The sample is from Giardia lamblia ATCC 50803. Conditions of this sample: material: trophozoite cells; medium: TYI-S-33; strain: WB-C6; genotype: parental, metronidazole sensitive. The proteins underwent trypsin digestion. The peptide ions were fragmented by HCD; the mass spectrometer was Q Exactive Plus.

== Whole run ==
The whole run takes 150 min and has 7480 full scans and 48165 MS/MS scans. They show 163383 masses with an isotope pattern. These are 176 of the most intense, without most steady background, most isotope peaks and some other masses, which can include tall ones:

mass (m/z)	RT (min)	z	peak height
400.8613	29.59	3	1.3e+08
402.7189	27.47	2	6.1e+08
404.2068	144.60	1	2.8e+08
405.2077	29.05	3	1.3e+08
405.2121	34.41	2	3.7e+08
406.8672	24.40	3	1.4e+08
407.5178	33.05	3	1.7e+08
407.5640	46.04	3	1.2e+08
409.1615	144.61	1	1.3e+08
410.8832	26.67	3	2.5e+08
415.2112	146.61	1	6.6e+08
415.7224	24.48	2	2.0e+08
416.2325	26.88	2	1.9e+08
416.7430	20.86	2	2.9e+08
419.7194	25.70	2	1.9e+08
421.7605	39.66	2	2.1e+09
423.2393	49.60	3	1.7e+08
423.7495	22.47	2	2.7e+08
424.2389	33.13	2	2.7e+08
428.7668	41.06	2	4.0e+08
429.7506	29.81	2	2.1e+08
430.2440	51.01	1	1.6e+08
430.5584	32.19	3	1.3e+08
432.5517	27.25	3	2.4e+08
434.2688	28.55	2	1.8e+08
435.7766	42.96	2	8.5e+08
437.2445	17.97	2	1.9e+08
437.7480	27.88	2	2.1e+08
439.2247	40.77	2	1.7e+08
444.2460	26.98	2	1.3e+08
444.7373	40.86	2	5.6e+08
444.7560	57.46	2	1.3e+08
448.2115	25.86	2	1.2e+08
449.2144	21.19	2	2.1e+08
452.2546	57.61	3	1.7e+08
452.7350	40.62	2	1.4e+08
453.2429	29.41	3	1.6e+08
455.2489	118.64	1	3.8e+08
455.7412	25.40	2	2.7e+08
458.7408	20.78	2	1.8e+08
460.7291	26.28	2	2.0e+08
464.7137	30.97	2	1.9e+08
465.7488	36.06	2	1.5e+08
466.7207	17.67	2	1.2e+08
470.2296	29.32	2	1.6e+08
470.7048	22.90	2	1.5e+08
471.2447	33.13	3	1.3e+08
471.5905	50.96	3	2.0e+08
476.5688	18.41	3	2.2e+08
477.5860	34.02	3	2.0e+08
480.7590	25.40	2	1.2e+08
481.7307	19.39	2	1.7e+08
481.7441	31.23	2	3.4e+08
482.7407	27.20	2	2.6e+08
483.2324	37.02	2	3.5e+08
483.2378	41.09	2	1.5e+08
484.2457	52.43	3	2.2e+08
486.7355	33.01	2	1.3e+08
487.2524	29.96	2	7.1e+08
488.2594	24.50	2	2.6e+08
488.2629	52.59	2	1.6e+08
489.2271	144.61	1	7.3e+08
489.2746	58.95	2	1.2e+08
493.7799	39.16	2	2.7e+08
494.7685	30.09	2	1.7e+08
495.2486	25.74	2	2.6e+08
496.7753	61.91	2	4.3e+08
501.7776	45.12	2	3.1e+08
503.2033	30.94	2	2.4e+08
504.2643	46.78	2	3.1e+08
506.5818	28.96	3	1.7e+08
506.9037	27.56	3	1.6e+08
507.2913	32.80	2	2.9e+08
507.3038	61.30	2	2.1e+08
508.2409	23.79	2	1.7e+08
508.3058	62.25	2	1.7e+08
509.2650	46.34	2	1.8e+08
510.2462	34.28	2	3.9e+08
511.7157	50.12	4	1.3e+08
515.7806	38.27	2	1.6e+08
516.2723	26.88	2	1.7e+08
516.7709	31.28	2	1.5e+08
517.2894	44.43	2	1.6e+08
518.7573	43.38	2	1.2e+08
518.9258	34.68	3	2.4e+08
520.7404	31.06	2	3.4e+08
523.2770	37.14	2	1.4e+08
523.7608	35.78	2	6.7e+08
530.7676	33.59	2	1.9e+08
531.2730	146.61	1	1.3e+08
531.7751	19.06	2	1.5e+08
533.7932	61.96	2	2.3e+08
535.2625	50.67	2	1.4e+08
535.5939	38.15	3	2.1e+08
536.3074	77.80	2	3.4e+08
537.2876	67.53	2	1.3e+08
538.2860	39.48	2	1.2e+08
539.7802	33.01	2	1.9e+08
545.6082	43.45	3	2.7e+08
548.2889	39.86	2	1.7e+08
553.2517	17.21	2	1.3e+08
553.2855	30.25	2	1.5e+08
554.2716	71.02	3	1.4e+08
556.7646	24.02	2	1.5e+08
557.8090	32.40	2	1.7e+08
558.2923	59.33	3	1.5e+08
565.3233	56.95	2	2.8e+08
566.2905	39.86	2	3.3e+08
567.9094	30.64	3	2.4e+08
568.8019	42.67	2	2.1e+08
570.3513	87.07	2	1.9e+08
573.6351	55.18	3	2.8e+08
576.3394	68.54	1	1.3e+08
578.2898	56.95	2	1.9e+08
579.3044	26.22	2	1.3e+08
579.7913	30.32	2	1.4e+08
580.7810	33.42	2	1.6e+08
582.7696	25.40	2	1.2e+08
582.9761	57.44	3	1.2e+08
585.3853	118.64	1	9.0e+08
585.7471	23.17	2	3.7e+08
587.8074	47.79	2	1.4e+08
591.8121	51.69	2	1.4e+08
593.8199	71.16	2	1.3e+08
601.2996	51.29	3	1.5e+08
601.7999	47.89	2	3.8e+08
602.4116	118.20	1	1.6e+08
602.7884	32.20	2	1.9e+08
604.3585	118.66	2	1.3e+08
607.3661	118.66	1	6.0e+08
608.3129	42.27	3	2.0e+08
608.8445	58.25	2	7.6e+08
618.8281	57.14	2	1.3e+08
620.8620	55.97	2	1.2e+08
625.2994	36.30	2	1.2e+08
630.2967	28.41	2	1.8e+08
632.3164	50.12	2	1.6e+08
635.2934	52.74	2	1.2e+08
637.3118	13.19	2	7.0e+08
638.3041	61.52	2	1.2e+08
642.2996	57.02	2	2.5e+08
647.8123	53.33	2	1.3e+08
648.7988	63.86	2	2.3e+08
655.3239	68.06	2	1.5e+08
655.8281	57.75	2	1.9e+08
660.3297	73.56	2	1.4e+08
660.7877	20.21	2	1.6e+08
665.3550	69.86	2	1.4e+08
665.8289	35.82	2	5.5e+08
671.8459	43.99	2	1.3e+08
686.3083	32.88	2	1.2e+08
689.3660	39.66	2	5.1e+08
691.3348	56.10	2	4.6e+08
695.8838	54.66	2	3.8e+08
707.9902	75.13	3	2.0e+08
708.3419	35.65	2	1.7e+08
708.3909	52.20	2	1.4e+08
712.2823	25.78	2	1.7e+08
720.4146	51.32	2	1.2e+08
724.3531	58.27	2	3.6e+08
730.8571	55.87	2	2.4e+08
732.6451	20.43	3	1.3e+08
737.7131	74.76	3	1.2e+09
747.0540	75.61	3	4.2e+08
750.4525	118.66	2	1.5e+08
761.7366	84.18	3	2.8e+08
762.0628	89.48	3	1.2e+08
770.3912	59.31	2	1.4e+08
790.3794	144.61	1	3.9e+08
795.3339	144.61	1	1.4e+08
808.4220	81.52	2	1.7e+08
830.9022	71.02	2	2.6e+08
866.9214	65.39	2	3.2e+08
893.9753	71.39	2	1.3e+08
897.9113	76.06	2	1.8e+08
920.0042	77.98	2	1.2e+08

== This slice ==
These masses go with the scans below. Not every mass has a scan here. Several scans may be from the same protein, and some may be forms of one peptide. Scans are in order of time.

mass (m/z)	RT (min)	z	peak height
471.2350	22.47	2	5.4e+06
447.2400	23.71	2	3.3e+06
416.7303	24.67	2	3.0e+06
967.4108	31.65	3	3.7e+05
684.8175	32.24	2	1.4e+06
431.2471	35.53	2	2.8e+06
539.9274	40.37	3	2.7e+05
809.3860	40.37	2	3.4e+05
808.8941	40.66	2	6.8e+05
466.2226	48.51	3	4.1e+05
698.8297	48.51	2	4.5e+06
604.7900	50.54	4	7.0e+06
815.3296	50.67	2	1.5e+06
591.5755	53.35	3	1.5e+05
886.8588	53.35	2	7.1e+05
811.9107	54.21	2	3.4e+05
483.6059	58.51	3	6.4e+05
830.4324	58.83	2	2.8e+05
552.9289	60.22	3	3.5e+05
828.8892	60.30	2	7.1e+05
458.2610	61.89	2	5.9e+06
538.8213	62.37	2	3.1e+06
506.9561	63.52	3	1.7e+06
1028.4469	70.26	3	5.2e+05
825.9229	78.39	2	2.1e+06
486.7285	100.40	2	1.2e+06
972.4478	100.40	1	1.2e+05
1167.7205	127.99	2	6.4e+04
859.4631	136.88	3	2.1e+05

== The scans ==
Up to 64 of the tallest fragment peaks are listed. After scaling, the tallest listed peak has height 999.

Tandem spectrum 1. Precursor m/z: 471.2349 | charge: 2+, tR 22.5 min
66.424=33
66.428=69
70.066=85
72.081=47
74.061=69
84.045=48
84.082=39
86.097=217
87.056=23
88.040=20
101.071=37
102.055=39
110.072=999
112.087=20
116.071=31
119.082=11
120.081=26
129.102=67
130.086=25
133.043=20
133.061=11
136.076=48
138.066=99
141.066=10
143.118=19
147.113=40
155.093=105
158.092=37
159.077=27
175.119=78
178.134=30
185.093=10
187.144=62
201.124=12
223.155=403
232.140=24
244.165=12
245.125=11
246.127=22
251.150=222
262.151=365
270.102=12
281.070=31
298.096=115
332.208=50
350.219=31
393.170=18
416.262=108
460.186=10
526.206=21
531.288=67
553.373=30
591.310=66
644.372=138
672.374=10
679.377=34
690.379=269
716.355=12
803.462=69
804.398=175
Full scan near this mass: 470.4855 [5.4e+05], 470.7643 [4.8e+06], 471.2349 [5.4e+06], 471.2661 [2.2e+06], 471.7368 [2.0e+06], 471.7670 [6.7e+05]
First choice: HC(+57.02)IDALGR (99%)
Peaks accounted for:
* 86.097 = imm. L/I
* 88.040 = imm. D
* 110.072 = imm. H
* 112.087 = imm. R-NH3
* 133.043 = imm. C(cam)
* 158.092 = y1-NH3
* 175.119 = y1
* 232.140 = y2
* 270.102 = a2
* 298.096 = b2
* 393.170 = b3-H2O
* 416.262 = y4
* 460.186 = internal-C(+57.02)IDA
* 526.206 = b4
* 531.288 = y5
* 644.372 = y6
* 804.398 = y7
Another precursor seems to contribute: HIVTLDSR (2+, m/z 470.76): b2 251.150, y2 262.151, b3 350.219, y5 591.310, b6 679.377, y6 690.379, y7 803.462

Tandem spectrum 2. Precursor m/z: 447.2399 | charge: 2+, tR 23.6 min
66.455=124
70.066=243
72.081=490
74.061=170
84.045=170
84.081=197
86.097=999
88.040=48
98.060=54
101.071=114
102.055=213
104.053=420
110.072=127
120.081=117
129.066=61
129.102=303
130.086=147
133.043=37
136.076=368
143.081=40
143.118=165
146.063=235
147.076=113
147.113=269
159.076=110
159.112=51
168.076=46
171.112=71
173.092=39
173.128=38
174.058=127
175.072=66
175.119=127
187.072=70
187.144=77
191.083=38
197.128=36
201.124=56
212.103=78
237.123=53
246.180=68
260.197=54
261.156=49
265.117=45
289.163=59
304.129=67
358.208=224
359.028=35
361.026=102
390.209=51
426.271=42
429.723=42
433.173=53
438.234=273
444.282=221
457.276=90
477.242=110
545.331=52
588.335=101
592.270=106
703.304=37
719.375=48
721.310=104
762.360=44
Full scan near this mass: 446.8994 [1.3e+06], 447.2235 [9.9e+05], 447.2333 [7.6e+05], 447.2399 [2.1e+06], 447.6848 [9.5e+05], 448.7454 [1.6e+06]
First choice: QGYTPTVK (98%)
Peaks accounted for:
* 70.066 = imm. P
* 72.081 = imm. V
* 74.061 = imm. T
* 84.045 = imm. Q-NH3
* 84.081 = imm. K-NH3
* 101.071 = a1
* 129.102 = y1-H2O
* 130.086 = y1-NH3
* 136.076 = imm. Y
* 147.113 = y1
* 168.076 = b2-H2O
* 246.180 = y2
* 426.271 = y4-H2O
* 433.173 = b4-NH3
* 438.234 = prec-H2O++
* 444.282 = y4
* 545.331 = y5

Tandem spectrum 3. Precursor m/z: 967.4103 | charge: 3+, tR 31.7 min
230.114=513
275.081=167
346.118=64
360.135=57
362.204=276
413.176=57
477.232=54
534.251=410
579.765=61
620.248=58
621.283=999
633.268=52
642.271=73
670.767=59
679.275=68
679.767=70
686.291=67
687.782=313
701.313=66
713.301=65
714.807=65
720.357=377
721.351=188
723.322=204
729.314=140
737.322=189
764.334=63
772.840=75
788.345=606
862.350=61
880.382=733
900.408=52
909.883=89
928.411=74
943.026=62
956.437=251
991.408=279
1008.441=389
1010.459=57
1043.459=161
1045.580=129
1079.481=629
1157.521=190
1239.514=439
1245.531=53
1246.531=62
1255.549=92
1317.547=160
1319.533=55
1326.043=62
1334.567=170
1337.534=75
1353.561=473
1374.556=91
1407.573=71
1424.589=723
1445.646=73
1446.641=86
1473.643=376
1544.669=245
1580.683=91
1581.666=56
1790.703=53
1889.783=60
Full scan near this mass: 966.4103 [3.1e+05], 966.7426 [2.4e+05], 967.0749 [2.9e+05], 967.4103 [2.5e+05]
First choice: TQC(+57.02)NQRPASNC(+57.02)GVANC(+57.02)AQC(+57.02)VSGDNTK isolated at M+3 (99%)
Peaks accounted for:
* 230.114 = b2
* 275.081 = internal-C(+57.02)N
* 346.118 = internal-ANC(+57.02)
* 360.135 = internal-C(+57.02)AQ
* 362.204 = y3
* 477.232 = y4
* 534.251 = y5
* 621.283 = y6
* 679.275 = b12-NH3++
* 687.782 = b12++
* 720.357 = y7
* 737.322 = b13++
* 764.334 = b14-NH3++
* 772.840 = b14++
* 788.345 = b6
* 862.350 = y16-NH3++
* 880.382 = y8
* 909.883 = b16++
* 956.437 = b8
* 991.408 = y9-NH3
* 1008.441 = y9
* 1043.459 = b9
* 1079.481 = y10
* 1157.521 = b10
* 1239.514 = y11
* 1245.531 = y23-H2O++
* 1317.547 = b11
* 1326.043 = y24-NH3++
* 1334.567 = y24++
* 1353.561 = y12
* 1374.556 = b12
* 1407.573 = y13-NH3
* 1424.589 = y13
* 1445.646 = a13
* 1446.641 = a13 iso1
* 1473.643 = b13
* 1544.669 = b14
* 1580.683 = y15
* 1889.783 = b17

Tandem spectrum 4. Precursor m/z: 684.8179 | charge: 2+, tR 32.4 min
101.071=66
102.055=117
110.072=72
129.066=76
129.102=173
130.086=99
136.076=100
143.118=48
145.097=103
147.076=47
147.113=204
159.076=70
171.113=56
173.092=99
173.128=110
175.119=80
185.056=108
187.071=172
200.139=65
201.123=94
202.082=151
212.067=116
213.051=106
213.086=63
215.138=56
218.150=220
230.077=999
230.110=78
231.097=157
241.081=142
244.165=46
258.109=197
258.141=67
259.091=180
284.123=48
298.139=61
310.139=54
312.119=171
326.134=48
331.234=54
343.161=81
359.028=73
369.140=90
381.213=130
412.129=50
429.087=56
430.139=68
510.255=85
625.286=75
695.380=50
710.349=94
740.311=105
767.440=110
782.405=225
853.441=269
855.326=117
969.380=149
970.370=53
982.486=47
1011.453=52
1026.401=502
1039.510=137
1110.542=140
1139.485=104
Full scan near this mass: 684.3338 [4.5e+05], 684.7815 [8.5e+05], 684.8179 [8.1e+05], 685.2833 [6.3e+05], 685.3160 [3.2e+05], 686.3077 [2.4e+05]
First choice: EEAGEASNSYLAK (99%)
Peaks accounted for:
* 102.055 = a1
* 129.102 = y1-H2O
* 130.086 = y1-NH3
* 136.076 = imm. Y
* 147.113 = y1
* 200.139 = y2-H2O
* 201.123 = y2-NH3
* 218.150 = y2
* 231.097 = a2
* 241.081 = b2-H2O
* 258.109 = internal-EAG
* 259.091 = b2
* 312.119 = b3-H2O
* 331.234 = y3
* 369.140 = b4-H2O
* 782.405 = y7
* 853.441 = y8
* 982.486 = y9
* 1039.510 = y10
* 1110.542 = y11

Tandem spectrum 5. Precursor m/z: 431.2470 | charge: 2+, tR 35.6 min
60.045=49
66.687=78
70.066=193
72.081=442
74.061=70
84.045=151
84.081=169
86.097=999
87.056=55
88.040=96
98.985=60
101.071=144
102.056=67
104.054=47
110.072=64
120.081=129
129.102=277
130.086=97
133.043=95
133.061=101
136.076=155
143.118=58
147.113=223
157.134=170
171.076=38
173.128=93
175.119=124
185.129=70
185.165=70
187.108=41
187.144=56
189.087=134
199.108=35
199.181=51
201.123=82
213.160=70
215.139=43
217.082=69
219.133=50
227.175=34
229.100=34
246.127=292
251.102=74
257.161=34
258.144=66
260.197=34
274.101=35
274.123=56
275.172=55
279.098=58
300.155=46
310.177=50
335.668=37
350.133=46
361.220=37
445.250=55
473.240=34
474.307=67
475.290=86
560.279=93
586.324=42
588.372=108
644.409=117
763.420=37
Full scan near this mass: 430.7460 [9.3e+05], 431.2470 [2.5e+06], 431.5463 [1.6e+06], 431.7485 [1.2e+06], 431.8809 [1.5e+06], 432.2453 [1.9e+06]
First choice: LC(+57.02)INTIK (35%) / something else (65%)
Peaks accounted for:
* 74.061 = imm. T
* 84.081 = imm. K-NH3
* 86.097 = imm. L/I
* 87.056 = imm. N
* 129.102 = y1-H2O
* 130.086 = y1-NH3
* 133.043 = imm. C(cam)
* 147.113 = y1
* 246.127 = a2
* 260.197 = y2
* 274.123 = b2
* 475.290 = y4
* 588.372 = y5

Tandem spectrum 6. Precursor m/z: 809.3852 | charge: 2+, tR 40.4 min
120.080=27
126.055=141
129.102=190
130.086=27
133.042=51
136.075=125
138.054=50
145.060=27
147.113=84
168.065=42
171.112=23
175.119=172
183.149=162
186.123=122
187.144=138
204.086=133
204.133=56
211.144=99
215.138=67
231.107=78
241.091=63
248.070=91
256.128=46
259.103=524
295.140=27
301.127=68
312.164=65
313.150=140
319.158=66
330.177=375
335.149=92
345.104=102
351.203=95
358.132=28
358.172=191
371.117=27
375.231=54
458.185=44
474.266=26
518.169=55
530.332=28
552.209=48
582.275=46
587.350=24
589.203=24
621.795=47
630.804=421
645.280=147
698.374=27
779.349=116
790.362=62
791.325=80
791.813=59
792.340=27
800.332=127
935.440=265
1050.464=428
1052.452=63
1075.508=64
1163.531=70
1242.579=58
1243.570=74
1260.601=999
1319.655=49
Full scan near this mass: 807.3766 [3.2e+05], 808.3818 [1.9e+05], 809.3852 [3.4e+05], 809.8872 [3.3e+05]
First choice: GSNVPLN(+0.98)GVC(+57.02)TSNAAR (99%)
Peaks accounted for:
* 133.042 = imm. C(cam)
* 145.060 = b2
* 175.119 = y1
* 183.149 = internal-PL-CO
* 211.144 = internal-PL
* 231.107 = a3
* 241.091 = b3-H2O
* 259.103 = b3
* 330.177 = a4
* 358.172 = b4
* 582.275 = y11++
* 621.795 = y12-H2O++
* 630.804 = y12++
* 779.349 = y7
* 935.440 = y9
* 1050.464 = y10
* 1242.579 = y12-H2O
* 1243.570 = y12-NH3
* 1260.601 = y12

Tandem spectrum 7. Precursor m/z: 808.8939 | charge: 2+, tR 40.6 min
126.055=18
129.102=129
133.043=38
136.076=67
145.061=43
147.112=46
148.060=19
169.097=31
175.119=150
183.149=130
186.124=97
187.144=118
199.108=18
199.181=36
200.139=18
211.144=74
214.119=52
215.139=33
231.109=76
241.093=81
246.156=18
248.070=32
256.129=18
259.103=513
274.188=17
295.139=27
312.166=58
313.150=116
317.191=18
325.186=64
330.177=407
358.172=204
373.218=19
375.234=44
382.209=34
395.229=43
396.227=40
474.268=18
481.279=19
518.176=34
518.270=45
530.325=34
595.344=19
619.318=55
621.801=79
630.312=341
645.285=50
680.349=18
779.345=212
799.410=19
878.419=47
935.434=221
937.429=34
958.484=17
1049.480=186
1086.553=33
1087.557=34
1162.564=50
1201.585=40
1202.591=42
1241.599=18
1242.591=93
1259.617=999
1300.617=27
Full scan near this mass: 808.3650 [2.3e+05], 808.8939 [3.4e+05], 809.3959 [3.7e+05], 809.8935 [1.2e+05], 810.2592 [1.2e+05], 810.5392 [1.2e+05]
Compared with scan 6, this peptide measures about 0.98 Da lighter. Shared peaks include scan 6's b2, b3, b4, y1, y7 and y9. Moved by the same mass, divided by the ion's charge: that scan's y10 to 1049.480, y12 to 1259.617, y12++ to 630.312.
First choice: GSNVPLNGVC(+57.02)TSNAAR (99%)
Peaks accounted for:
* 133.043 = imm. C(cam)
* 145.061 = b2
* 175.119 = y1
* 183.149 = internal-PL-CO
* 186.124 = internal-NV-CO
* 211.144 = internal-PL
* 214.119 = internal-NV
* 231.109 = a3
* 241.093 = b3-H2O
* 246.156 = y2
* 259.103 = b3
* 317.191 = y3
* 325.186 = internal-PLN
* 330.177 = a4
* 358.172 = b4
* 382.209 = internal-PLNG
* 481.279 = internal-PLNGV
* 518.270 = y5
* 619.318 = y6
* 621.801 = y12-NH3++
* 630.312 = y12++
* 779.345 = y7
* 878.419 = y8
* 935.434 = y9
* 1049.480 = y10
* 1162.564 = y11
* 1241.599 = y12-H2O
* 1242.591 = y12-NH3
* 1259.617 = y12

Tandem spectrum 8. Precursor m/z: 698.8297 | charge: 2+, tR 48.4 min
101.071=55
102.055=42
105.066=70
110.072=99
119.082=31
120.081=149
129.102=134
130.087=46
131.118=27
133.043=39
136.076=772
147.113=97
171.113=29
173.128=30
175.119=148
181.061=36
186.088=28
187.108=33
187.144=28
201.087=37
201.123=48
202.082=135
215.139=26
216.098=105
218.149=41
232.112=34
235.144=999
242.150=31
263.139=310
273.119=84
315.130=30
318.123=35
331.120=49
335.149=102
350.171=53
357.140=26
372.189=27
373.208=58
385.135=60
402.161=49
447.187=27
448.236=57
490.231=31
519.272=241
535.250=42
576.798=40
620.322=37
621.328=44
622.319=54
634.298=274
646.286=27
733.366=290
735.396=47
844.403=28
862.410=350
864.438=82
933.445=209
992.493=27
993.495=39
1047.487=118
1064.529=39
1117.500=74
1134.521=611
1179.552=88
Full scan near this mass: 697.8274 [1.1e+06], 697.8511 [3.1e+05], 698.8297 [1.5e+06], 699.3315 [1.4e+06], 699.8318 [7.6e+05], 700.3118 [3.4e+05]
First choice: YVSNAEVDAIC(+57.02)R (99%)
Peaks accounted for:
* 102.055 = imm. E
* 133.043 = imm. C(cam)
* 136.076 = imm. Y
* 175.119 = y1
* 186.088 = internal-NA
* 187.108 = internal-VS
* 201.087 = internal-AE
* 202.082 = internal-SN
* 235.144 = a2
* 263.139 = b2
* 273.119 = internal-SNA
* 315.130 = internal-NAE
* 318.123 = y2-NH3
* 335.149 = y2
* 350.171 = b3
* 372.189 = internal-VSNA
* 402.161 = internal-SNAE
* 447.187 = b4-NH3
* 448.236 = y3
* 519.272 = y4
* 535.250 = b5
* 634.298 = y5
* 646.286 = b6-H2O
* 733.366 = y6
* 844.403 = y7-H2O
* 862.410 = y7
* 933.445 = y8
* 1047.487 = y9
* 1117.500 = y10-NH3
* 1134.521 = y10

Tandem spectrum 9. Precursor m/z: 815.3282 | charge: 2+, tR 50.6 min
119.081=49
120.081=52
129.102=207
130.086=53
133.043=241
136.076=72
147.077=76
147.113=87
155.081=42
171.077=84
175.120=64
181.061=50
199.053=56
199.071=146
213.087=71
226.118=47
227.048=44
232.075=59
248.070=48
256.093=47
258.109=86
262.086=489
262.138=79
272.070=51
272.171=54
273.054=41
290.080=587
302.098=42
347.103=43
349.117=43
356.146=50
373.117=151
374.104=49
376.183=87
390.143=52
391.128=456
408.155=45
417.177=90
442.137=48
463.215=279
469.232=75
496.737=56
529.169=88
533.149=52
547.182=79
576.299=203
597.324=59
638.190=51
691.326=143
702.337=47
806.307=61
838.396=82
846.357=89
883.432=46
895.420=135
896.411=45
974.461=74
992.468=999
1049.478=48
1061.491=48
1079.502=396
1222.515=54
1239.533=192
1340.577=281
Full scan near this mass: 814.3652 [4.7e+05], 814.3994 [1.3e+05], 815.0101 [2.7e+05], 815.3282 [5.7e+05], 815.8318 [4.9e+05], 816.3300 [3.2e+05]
First choice: C(+57.02)ETC(+57.02)SPGFDLSNDK (99%)
Peaks accounted for:
* 120.081 = imm. F
* 129.102 = y1-H2O
* 130.086 = y1-NH3
* 133.043 = a1
* 147.113 = y1
* 155.081 = internal-PG
* 248.070 = internal-C(+57.02)S
* 262.086 = a2
* 262.138 = y2
* 272.070 = b2-H2O
* 290.080 = b2
* 349.117 = internal-TC(+57.02)S
* 373.117 = b3-H2O
* 376.183 = y3
* 391.128 = b3
* 417.177 = internal-PGFD
* 463.215 = y4
* 496.737 = y9++
* 533.149 = b4-H2O
* 576.299 = y5
* 638.190 = b5
* 691.326 = y6
* 838.396 = y7
* 895.420 = y8
* 974.461 = y9-H2O
* 992.468 = y9
* 1061.491 = y10-H2O
* 1079.502 = y10
* 1222.515 = y11-NH3
* 1239.533 = y11
* 1340.577 = y12

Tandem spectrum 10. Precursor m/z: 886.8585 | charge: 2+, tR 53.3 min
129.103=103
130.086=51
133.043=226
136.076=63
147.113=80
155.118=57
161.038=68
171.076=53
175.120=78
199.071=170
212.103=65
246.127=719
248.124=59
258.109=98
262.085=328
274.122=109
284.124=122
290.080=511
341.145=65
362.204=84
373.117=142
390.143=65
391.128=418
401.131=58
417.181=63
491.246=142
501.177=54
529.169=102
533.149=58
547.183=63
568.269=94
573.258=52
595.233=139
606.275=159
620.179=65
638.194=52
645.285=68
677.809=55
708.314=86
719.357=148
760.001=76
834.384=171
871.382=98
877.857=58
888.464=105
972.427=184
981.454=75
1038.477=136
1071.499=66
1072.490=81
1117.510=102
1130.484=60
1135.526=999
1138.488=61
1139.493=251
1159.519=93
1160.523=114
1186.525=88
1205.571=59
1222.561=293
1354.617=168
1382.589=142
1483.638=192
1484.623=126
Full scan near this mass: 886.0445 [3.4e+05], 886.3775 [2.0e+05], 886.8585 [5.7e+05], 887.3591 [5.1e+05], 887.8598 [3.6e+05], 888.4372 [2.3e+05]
First choice: C(+57.02)ETC(+57.02)SPGFDLDENTK (99%)
Peaks accounted for:
* 129.103 = y1-H2O
* 130.086 = y1-NH3
* 133.043 = a1
* 147.113 = y1
* 262.085 = a2
* 290.080 = b2
* 362.204 = y3
* 373.117 = b3-H2O
* 391.128 = b3
* 491.246 = y4
* 533.149 = b4-H2O
* 568.269 = y10++
* 606.275 = y5
* 620.179 = b5-H2O
* 638.194 = b5
* 645.285 = internal-PGFDLD
* 719.357 = y6
* 834.384 = y7
* 877.857 = prec-H2O++
* 981.454 = y8
* 1038.477 = y9
* 1117.510 = y10-H2O
* 1135.526 = y10
* 1222.561 = y11
* 1382.589 = y12
* 1483.638 = y13
Another precursor seems to contribute: ESSDPADVTYIC(+57.02)QC(+57.02)K (2+, m/z 886.88): y4 595.233, y5 708.314, y6 871.382, y7 972.427, y8 1071.499, y9 1186.525, y11 1354.617

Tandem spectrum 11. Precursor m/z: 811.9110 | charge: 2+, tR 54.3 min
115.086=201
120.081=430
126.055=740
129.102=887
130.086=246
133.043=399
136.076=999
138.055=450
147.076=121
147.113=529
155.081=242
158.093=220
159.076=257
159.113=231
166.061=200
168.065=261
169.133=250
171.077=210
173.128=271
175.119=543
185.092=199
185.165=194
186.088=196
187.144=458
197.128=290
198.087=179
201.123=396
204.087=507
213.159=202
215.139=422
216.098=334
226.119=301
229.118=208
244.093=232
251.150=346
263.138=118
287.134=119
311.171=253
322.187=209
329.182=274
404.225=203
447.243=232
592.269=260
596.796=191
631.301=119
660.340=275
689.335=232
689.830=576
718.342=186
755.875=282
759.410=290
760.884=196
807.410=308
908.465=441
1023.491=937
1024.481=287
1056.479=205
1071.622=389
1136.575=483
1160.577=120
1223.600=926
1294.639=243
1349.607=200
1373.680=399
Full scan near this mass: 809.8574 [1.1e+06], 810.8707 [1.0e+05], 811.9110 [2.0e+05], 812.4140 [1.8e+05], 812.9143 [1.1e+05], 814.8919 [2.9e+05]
First choice: LTNASLDTFQQQTR (99%)
Peaks accounted for:
* 120.081 = imm. F
* 158.093 = y1-NH3
* 175.119 = y1
* 187.144 = a2
* 197.128 = b2-H2O
* 215.139 = b2
* 287.134 = internal-TNA
* 311.171 = b3-H2O
* 329.182 = b3
* 404.225 = y3
* 660.340 = y5
* 807.410 = y6
* 908.465 = y7
* 1023.491 = y8
* 1136.575 = y9
* 1223.600 = y10
* 1294.639 = y11

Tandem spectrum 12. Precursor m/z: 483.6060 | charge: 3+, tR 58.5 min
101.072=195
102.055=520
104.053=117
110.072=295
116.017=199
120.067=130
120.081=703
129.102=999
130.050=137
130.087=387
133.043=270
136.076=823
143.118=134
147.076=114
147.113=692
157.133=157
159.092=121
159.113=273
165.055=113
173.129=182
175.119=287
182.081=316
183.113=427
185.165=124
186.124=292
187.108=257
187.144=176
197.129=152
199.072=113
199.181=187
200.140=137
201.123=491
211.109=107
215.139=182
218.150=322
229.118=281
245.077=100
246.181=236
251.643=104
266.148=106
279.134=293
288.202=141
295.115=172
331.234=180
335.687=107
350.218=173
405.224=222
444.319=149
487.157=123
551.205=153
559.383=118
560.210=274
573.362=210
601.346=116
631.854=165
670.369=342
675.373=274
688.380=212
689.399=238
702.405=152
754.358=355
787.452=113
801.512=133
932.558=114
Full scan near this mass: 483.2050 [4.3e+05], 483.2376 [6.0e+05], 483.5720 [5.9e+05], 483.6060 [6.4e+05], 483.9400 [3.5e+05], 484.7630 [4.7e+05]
First choice: VSSDKMEILTVVK (99%)
Peaks accounted for:
* 102.055 = imm. E
* 104.053 = imm. M
* 129.102 = y1-H2O
* 130.087 = y1-NH3
* 147.113 = y1
* 159.113 = a2
* 173.129 = y3++
* 187.108 = b2
* 215.139 = y4-NH3++
* 246.181 = y2
* 559.383 = y5
* 631.854 = y11++
* 675.373 = y12++
* 801.512 = y7
* 932.558 = y8

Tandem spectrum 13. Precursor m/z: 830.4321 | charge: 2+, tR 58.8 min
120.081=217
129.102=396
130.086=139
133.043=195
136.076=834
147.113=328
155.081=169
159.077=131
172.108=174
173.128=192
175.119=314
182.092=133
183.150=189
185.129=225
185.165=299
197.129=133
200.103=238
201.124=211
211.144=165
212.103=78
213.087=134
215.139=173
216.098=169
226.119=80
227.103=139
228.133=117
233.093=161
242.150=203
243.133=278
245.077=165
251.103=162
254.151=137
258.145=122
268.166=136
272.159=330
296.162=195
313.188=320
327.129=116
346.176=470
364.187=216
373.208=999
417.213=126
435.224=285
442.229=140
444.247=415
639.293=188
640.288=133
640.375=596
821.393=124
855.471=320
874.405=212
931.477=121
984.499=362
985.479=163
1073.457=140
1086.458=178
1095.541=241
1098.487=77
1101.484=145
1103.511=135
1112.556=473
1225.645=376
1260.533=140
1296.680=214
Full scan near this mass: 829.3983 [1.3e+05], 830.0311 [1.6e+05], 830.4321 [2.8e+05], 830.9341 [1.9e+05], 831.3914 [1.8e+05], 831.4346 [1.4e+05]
First choice: YSLALQESQPVAPEK (99%)
Peaks accounted for:
* 129.102 = y1-H2O
* 130.086 = y1-NH3
* 136.076 = imm. Y
* 147.113 = y1
* 173.128 = internal-SL-CO
* 185.129 = internal-LA
* 197.129 = internal-PV
* 201.124 = internal-SL
* 216.098 = internal-SQ
* 226.119 = internal-QP
* 227.103 = internal-PE
* 233.093 = b2-H2O
* 242.150 = internal-LQ
* 251.103 = b2
* 254.151 = internal-SLA-H2O
* 258.145 = y2-H2O
* 268.166 = internal-PVA
* 272.159 = internal-SLA
* 313.188 = internal-ALQ
* 346.176 = b3-H2O
* 364.187 = b3
* 373.208 = y3
* 417.213 = b4-H2O
* 435.224 = b4
* 442.229 = internal-ALQE
* 444.247 = y4
* 984.499 = y9
* 1095.541 = y10-NH3
* 1112.556 = y10
* 1225.645 = y11
* 1296.680 = y12

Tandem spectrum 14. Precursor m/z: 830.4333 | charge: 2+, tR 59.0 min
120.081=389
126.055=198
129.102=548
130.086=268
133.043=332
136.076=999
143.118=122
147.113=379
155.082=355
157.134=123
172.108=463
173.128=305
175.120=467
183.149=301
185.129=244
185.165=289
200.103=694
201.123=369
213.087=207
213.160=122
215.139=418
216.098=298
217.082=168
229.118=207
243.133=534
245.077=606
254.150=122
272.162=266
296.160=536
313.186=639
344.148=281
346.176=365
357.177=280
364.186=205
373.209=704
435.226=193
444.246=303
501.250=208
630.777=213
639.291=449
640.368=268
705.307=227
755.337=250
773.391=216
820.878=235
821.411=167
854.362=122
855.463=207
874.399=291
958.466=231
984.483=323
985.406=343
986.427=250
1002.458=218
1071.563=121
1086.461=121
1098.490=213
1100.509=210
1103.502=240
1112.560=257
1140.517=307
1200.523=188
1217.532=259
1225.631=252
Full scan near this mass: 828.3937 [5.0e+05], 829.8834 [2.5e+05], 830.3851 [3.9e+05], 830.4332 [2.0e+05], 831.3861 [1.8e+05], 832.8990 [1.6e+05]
Same precursor as scan 13 and at about the same time. Shared peaks include that scan's b3, b4, y1, y3, y4, y10 and y11.
First choice: YSLALQESQPVAPEK (99%)
Peaks accounted for:
* 129.102 = y1-H2O
* 130.086 = y1-NH3
* 136.076 = imm. Y
* 147.113 = y1
* 254.150 = internal-SLA-H2O
* 272.162 = internal-SLA
* 313.186 = internal-ALQ
* 346.176 = b3-H2O
* 364.186 = b3
* 373.209 = y3
* 435.226 = b4
* 444.246 = y4
* 640.368 = y6
* 855.463 = y8
* 1112.560 = y10
* 1225.631 = y11

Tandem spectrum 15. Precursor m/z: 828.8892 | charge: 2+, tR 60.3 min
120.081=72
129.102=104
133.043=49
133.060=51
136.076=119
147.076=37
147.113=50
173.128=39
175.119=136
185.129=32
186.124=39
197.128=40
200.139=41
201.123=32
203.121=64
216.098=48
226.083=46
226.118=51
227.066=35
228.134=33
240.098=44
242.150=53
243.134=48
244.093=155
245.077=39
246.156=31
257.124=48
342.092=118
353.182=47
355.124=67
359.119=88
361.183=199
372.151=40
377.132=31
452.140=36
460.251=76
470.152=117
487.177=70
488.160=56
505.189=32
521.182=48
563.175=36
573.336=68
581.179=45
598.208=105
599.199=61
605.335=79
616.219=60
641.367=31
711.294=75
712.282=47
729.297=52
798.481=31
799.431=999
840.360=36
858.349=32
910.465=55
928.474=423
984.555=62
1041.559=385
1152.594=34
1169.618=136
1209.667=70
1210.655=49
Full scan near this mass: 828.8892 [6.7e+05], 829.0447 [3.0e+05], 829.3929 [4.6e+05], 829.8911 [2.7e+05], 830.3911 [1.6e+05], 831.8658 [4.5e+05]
First choice: EDDQQLEPELVGER (99%)
Peaks accounted for:
* 175.119 = y1
* 216.098 = internal-DQ-CO
* 227.066 = b2-H2O
* 242.150 = internal-QL
* 243.134 = internal-LE
* 244.093 = internal-DQ
* 245.077 = b2
* 257.124 = internal-QQ
* 342.092 = b3-H2O
* 359.119 = internal-DDQ
* 361.183 = y3
* 372.151 = internal-DQQ
* 460.251 = y4
* 470.152 = b4-H2O
* 487.177 = internal-DDQQ
* 488.160 = b4
* 573.336 = y5
* 598.208 = b5-H2O
* 599.199 = b5-NH3
* 616.219 = b5
* 711.294 = b6-H2O
* 712.282 = b6-NH3
* 799.431 = y7
* 858.349 = b7
* 910.465 = y8-H2O
* 928.474 = y8
* 1041.559 = y9
* 1152.594 = y10-NH3
* 1169.618 = y10

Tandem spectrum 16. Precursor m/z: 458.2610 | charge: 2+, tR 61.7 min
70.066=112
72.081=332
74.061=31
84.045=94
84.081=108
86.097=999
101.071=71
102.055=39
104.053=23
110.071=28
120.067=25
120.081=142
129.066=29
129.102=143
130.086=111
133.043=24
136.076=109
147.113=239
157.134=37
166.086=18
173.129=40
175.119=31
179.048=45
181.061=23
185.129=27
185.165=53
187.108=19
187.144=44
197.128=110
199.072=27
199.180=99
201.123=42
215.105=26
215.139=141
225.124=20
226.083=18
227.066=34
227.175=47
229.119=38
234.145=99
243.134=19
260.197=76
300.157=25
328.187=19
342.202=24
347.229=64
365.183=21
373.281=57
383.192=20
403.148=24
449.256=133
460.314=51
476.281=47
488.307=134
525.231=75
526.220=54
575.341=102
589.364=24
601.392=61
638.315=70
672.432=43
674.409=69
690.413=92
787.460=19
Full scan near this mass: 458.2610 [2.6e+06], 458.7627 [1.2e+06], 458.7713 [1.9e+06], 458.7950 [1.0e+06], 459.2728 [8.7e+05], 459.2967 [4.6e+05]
First choice: QDALDLIK (99%)
Peaks accounted for:
* 84.045 = imm. Q-NH3
* 84.081 = imm. K-NH3
* 86.097 = imm. L/I
* 101.071 = a1
* 129.102 = y1-H2O
* 130.086 = y1-NH3
* 147.113 = y1
* 157.134 = internal-AL-CO
* 185.129 = internal-AL
* 199.180 = internal-LI-CO
* 201.123 = internal-LD-CO
* 226.083 = b2-H2O
* 227.066 = b2-NH3
* 227.175 = internal-LI
* 229.119 = internal-LD
* 260.197 = y2
* 300.157 = internal-DAL
* 373.281 = y3
* 449.256 = prec-H2O++
* 488.307 = y4
* 525.231 = b5-H2O
* 526.220 = b5-NH3
* 601.392 = y5
* 638.315 = b6-H2O
* 672.432 = y6
* 787.460 = y7
Another precursor seems to contribute: EIVDILSK (2+, m/z 458.77): y2 234.145, b2 243.134, b3 342.202, y3 347.229, y4 460.314, y5 575.341, y6 674.409

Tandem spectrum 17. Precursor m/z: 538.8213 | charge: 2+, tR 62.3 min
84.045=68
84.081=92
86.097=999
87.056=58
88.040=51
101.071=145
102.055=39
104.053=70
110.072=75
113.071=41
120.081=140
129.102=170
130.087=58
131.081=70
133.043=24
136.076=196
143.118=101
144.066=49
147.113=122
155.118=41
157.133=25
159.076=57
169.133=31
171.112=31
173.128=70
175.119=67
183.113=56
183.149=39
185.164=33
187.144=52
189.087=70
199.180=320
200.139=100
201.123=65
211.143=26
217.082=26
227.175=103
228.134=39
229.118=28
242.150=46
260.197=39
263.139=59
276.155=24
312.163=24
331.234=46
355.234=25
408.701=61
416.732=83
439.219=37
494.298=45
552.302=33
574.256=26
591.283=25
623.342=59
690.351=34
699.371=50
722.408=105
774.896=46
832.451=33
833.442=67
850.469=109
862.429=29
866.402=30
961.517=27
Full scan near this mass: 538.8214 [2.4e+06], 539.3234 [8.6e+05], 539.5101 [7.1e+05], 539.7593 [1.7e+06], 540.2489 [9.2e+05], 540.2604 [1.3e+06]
First choice: LLQVEYAIK (99%)
Peaks accounted for:
* 84.045 = imm. E-H2O
* 84.081 = imm. K-NH3
* 86.097 = imm. L/I
* 101.071 = imm. Q
* 102.055 = imm. E
* 129.102 = y1-H2O
* 130.087 = y1-NH3
* 136.076 = imm. Y
* 147.113 = y1
* 199.180 = a2
* 200.139 = internal-QV-CO
* 201.123 = internal-VE-CO
* 227.175 = b2
* 228.134 = internal-QV
* 229.118 = internal-VE
* 242.150 = internal-LQ
* 260.197 = y2
* 331.234 = y3
* 355.234 = b3
* 416.732 = y7-H2O++
* 494.298 = y4
* 623.342 = y5
* 722.408 = y6
* 832.451 = y7-H2O
* 833.442 = y7-NH3
* 850.469 = y7
Another precursor seems to contribute: DTYFIYEK (2+, m/z 539.76): b2 217.082, y2 276.155, y3 439.219, y4 552.302, y5 699.371, y6 862.429

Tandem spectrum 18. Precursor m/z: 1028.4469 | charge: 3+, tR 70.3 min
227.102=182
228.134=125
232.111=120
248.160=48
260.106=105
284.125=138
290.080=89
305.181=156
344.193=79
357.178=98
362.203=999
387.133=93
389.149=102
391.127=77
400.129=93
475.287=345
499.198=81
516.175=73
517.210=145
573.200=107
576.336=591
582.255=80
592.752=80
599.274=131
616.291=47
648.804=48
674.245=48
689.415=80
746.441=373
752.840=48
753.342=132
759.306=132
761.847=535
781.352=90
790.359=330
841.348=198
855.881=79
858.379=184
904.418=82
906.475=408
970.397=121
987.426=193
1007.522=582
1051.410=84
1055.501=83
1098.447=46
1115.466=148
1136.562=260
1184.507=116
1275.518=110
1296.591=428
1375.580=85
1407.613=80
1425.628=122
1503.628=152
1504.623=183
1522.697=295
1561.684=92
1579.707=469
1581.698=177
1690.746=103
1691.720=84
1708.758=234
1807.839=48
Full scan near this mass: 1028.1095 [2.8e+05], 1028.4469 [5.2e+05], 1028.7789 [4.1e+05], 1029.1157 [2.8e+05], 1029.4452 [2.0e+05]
First choice: LNEGGQC(+57.02)VEQC(+57.02)VEGPEC(+57.02)ETC(+57.02)GLTIGGTK isolated at M+1 (99%)
Peaks accounted for:
* 227.102 = internal-PE
* 228.134 = b2
* 232.111 = internal-C(+57.02)V-CO
* 248.160 = y2
* 260.106 = internal-C(+57.02)V
* 284.125 = internal-EGP
* 290.080 = internal-EC(+57.02)
* 305.181 = y3
* 344.193 = y4-H2O
* 357.178 = b3
* 362.203 = y4
* 387.133 = internal-PEC(+57.02)
* 389.149 = internal-C(+57.02)VE
* 391.127 = internal-C(+57.02)ET
* 475.287 = y5
* 516.175 = internal-PEC(+57.02)E
* 517.210 = internal-QC(+57.02)VE
* 576.336 = y6
* 582.255 = b6-NH3
* 599.274 = b6
* 648.804 = y12++
* 689.415 = y7
* 746.441 = y8
* 752.840 = y14-H2O++
* 753.342 = y14-NH3++
* 759.306 = b7
* 761.847 = y14++
* 781.352 = y15-H2O++
* 790.359 = y15++
* 841.348 = b8-NH3
* 858.379 = b8
* 904.418 = y17++
* 906.475 = y9
* 970.397 = b9-NH3
* 987.426 = b9
* 1007.522 = y10
* 1098.447 = b10-NH3
* 1115.466 = b10
* 1136.562 = y11
* 1275.518 = b11
* 1296.591 = y12
* 1407.613 = y13-H2O
* 1425.628 = y13
* 1503.628 = b13
* 1504.623 = b13 iso1
* 1522.697 = y14
* 1561.684 = y15-H2O
* 1579.707 = y15
* 1690.746 = y16-H2O
* 1691.720 = y16-NH3
* 1708.758 = y16
* 1807.839 = y17

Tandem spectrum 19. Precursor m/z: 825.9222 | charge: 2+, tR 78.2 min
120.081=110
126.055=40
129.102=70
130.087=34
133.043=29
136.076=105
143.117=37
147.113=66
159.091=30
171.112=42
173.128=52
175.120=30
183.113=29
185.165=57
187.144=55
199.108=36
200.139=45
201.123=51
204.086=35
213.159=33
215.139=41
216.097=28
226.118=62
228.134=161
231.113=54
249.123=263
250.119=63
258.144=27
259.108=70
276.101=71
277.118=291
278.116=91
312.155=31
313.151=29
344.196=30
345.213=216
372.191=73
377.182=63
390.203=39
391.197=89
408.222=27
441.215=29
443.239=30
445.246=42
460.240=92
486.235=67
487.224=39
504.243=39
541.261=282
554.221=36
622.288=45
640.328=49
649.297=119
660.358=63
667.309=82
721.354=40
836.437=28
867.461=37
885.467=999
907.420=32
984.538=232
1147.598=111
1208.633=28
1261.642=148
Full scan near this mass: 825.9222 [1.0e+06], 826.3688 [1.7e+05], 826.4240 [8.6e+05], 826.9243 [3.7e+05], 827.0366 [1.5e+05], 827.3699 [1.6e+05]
First choice: EFINYVPQSIDPTK (99%)
Peaks accounted for:
* 120.081 = imm. F
* 129.102 = y1-H2O
* 130.087 = y1-NH3
* 136.076 = imm. Y
* 147.113 = y1
* 171.112 = internal-PT-CO
* 173.128 = internal-SI-CO
* 183.113 = internal-SI-H2O
* 199.108 = internal-PT
* 200.139 = internal-IN-CO
* 201.123 = internal-SI
* 216.097 = internal-QS
* 226.118 = internal-PQ
* 228.134 = internal-IN
* 249.123 = a2
* 259.108 = b2-H2O
* 277.118 = b2
* 313.151 = internal-PQS
* 345.213 = y3
* 372.191 = b3-H2O
* 377.182 = internal-NYV
* 390.203 = b3
* 391.197 = internal-INY
* 443.239 = y8++
* 460.240 = y4
* 486.235 = b4-H2O
* 504.243 = b4
* 541.261 = internal-PQSID
* 649.297 = b5-H2O
* 660.358 = y6
* 667.309 = b5
* 867.461 = y8-H2O
* 885.467 = y8
* 984.538 = y9
* 1147.598 = y10
* 1261.642 = y11

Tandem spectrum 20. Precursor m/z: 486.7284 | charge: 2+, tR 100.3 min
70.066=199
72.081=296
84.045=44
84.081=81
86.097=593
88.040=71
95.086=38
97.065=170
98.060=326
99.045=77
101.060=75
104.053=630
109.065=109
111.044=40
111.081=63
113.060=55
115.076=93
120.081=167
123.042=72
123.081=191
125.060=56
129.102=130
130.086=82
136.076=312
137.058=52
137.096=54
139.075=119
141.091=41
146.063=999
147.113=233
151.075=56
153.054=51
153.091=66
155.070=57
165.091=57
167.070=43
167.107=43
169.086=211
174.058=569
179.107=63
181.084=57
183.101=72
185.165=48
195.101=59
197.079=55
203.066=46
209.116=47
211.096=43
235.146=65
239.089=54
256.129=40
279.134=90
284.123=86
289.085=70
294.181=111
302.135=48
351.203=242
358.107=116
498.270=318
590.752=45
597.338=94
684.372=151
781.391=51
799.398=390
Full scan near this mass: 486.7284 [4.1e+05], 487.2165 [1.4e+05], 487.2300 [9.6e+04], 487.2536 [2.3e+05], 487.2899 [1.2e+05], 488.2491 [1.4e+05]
First choice: (+42.01)-MDSVFGFK (99%)
Peaks accounted for:
* 72.081 = imm. V
* 84.081 = imm. K-NH3
* 88.040 = imm. D
* 104.053 = imm. M
* 120.081 = imm. F
* 129.102 = y1-H2O
* 130.086 = y1-NH3
* 146.063 = a1
* 147.113 = y1
* 174.058 = b1
* 203.066 = internal-DS
* 284.123 = internal-DSV-H2O
* 289.085 = b2
* 294.181 = y2
* 302.135 = internal-DSV
* 351.203 = y3
* 358.107 = b3-H2O
* 498.270 = y4
* 597.338 = y5
* 684.372 = y6
* 781.391 = y7-H2O
* 799.398 = y7

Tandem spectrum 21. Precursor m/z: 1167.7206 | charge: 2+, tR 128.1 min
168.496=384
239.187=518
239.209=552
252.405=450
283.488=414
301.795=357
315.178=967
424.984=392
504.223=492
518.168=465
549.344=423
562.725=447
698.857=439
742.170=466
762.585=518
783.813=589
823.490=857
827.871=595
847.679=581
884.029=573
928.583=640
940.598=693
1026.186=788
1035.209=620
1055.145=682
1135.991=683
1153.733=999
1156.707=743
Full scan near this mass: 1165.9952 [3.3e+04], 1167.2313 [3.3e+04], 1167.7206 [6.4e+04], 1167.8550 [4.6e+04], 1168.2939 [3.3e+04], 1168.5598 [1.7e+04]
First choice: not identified

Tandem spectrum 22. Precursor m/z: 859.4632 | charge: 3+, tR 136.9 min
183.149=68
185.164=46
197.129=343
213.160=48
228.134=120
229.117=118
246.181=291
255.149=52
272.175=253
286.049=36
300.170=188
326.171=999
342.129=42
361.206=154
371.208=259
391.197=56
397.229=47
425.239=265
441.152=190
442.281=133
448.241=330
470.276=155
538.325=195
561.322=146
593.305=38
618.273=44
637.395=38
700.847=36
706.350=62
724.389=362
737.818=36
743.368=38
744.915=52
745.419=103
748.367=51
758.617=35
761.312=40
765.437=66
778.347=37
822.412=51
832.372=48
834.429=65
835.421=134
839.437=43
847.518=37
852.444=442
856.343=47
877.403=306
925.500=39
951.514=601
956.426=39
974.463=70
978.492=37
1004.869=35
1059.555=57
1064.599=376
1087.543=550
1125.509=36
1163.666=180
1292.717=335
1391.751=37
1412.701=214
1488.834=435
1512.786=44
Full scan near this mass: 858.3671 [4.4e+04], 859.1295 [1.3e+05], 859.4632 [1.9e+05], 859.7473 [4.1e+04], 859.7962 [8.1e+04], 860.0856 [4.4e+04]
First choice: WLAVYDEPIPVEVLVQYISDVK isolated at M+1 (99%)
Peaks accounted for:
* 185.164 = internal-VL-CO
* 197.129 = internal-PV
* 213.160 = internal-VL
* 228.134 = internal-VQ
* 229.117 = internal-VE
* 246.181 = y2
* 272.175 = a2
* 300.170 = b2
* 326.171 = internal-PVE
* 342.129 = internal-DEP
* 361.206 = y3
* 371.208 = b3
* 391.197 = internal-VQY
* 425.239 = internal-PVEV
* 442.281 = a4
* 448.241 = y4
* 470.276 = b4
* 538.325 = internal-PVEVL
* 561.322 = y5
* 637.395 = internal-PVEVLV
* 724.389 = y6
* 744.915 = y13++
* 745.419 = y13++ iso1
* 748.367 = b6
* 834.429 = y7-H2O
* 835.421 = y7-NH3
* 852.444 = y7
* 877.403 = b7
* 951.514 = y8
* 974.463 = b8
* 1059.555 = a9
* 1064.599 = y9
* 1087.543 = b9
* 1163.666 = y10
* 1292.717 = y11
* 1412.701 = b12
* 1488.834 = y13

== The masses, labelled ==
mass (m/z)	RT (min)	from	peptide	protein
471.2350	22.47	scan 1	HC(+57.02)IDALGR	Proteasome subunit beta (A8BJE5)
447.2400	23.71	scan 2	QGYTPTVK	Proteasome subunit beta (A8BJE5)
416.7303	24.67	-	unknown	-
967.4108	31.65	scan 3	TQC(+57.02)NQRPASNC(+57.02)GVANC(+57.02)AQC(+57.02)VSGDNTK isolated at M+3	VSP (A0A644F831)
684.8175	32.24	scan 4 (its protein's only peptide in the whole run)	EEAGEASNSYLAK	Uncharacterized protein (A0A644F512) (rests on one peptide)
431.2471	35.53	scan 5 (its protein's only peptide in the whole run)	LC(+57.02)INTIK (only a guess)	Uncharacterized protein (V6U2V9), if the peptide is right (rests on one peptide)
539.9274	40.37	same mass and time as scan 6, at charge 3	GSNVPLN(+0.98)GVC(+57.02)TSNAAR	VSP (A0A644F831)
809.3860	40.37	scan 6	GSNVPLN(+0.98)GVC(+57.02)TSNAAR	VSP (A0A644F831)
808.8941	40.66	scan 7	GSNVPLNGVC(+57.02)TSNAAR	VSP (A0A644F831)
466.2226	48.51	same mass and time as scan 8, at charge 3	YVSNAEVDAIC(+57.02)R	20S proteasome alpha subunit 3 (E2RTW7)
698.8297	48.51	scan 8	YVSNAEVDAIC(+57.02)R	20S proteasome alpha subunit 3 (E2RTW7)
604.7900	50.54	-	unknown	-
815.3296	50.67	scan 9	C(+57.02)ETC(+57.02)SPGFDLSNDK	VSP (A0A644F831)
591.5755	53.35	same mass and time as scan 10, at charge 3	C(+57.02)ETC(+57.02)SPGFDLDENTK	VSP (A0A644F831)
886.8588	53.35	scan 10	C(+57.02)ETC(+57.02)SPGFDLDENTK	VSP (A0A644F831)
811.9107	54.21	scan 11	LTNASLDTFQQQTR	Utp14 protein (A8B6S1)
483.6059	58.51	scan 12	VSSDKMEILTVVK	20S proteasome alpha subunit 3 (E2RTW7)
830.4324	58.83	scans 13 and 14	YSLALQESQPVAPEK	Utp14 protein (A8B6S1)
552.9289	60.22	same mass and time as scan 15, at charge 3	EDDQQLEPELVGER	Utp14 protein (A8B6S1)
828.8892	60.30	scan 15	EDDQQLEPELVGER	Utp14 protein (A8B6S1)
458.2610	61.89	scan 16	QDALDLIK	Proteasome subunit beta (A8BJE5)
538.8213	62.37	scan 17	LLQVEYAIK	20S proteasome alpha subunit 3 (E2RTW7)
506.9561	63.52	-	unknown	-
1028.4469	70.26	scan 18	LNEGGQC(+57.02)VEQC(+57.02)VEGPEC(+57.02)ETC(+57.02)GLTIGGTK isolated at M+1	VSP (A0A644F831)
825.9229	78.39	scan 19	EFINYVPQSIDPTK	Proteasome subunit beta (A8BJE5)
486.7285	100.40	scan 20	(+42.01)-MDSVFGFK	Proteasome subunit beta (A8BJE5)
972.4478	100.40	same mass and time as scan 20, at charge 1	(+42.01)-MDSVFGFK	Proteasome subunit beta (A8BJE5)
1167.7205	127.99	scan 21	unknown	-
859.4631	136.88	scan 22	WLAVYDEPIPVEVLVQYISDVK isolated at M+1	20S proteasome alpha subunit 3 (E2RTW7)

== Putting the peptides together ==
- Scans 1, 2, 16, 19 and 20: 5 peptides of Proteasome subunit beta (GL50803_003209, A8BJE5). These scans cover residues 1-8, 71-78, 152-167 and 189-202 of its 209 residues.
- Scans 3, 6, 7, 9, 10 and 18: 5 peptides of VSP (GL50803_00114813, A0A644F831). These scans cover residues 41-80, 161-175, 307-334 and 341-356 of its 532 residues.
- Scans 8, 12, 17 and 22: 4 peptides of 20S proteasome alpha subunit 3 (GL50803_0014497, E2RTW7). These scans cover residues 17-25, 95-116, 206-218 and 228-239 of its 244 residues.
- Scans 11, 13, 14 and 15: 3 peptides of Utp14 protein (GL50803_008243, A8B6S1). These scans cover residues 272-285, 387-400 and 500-514 of its 674 residues.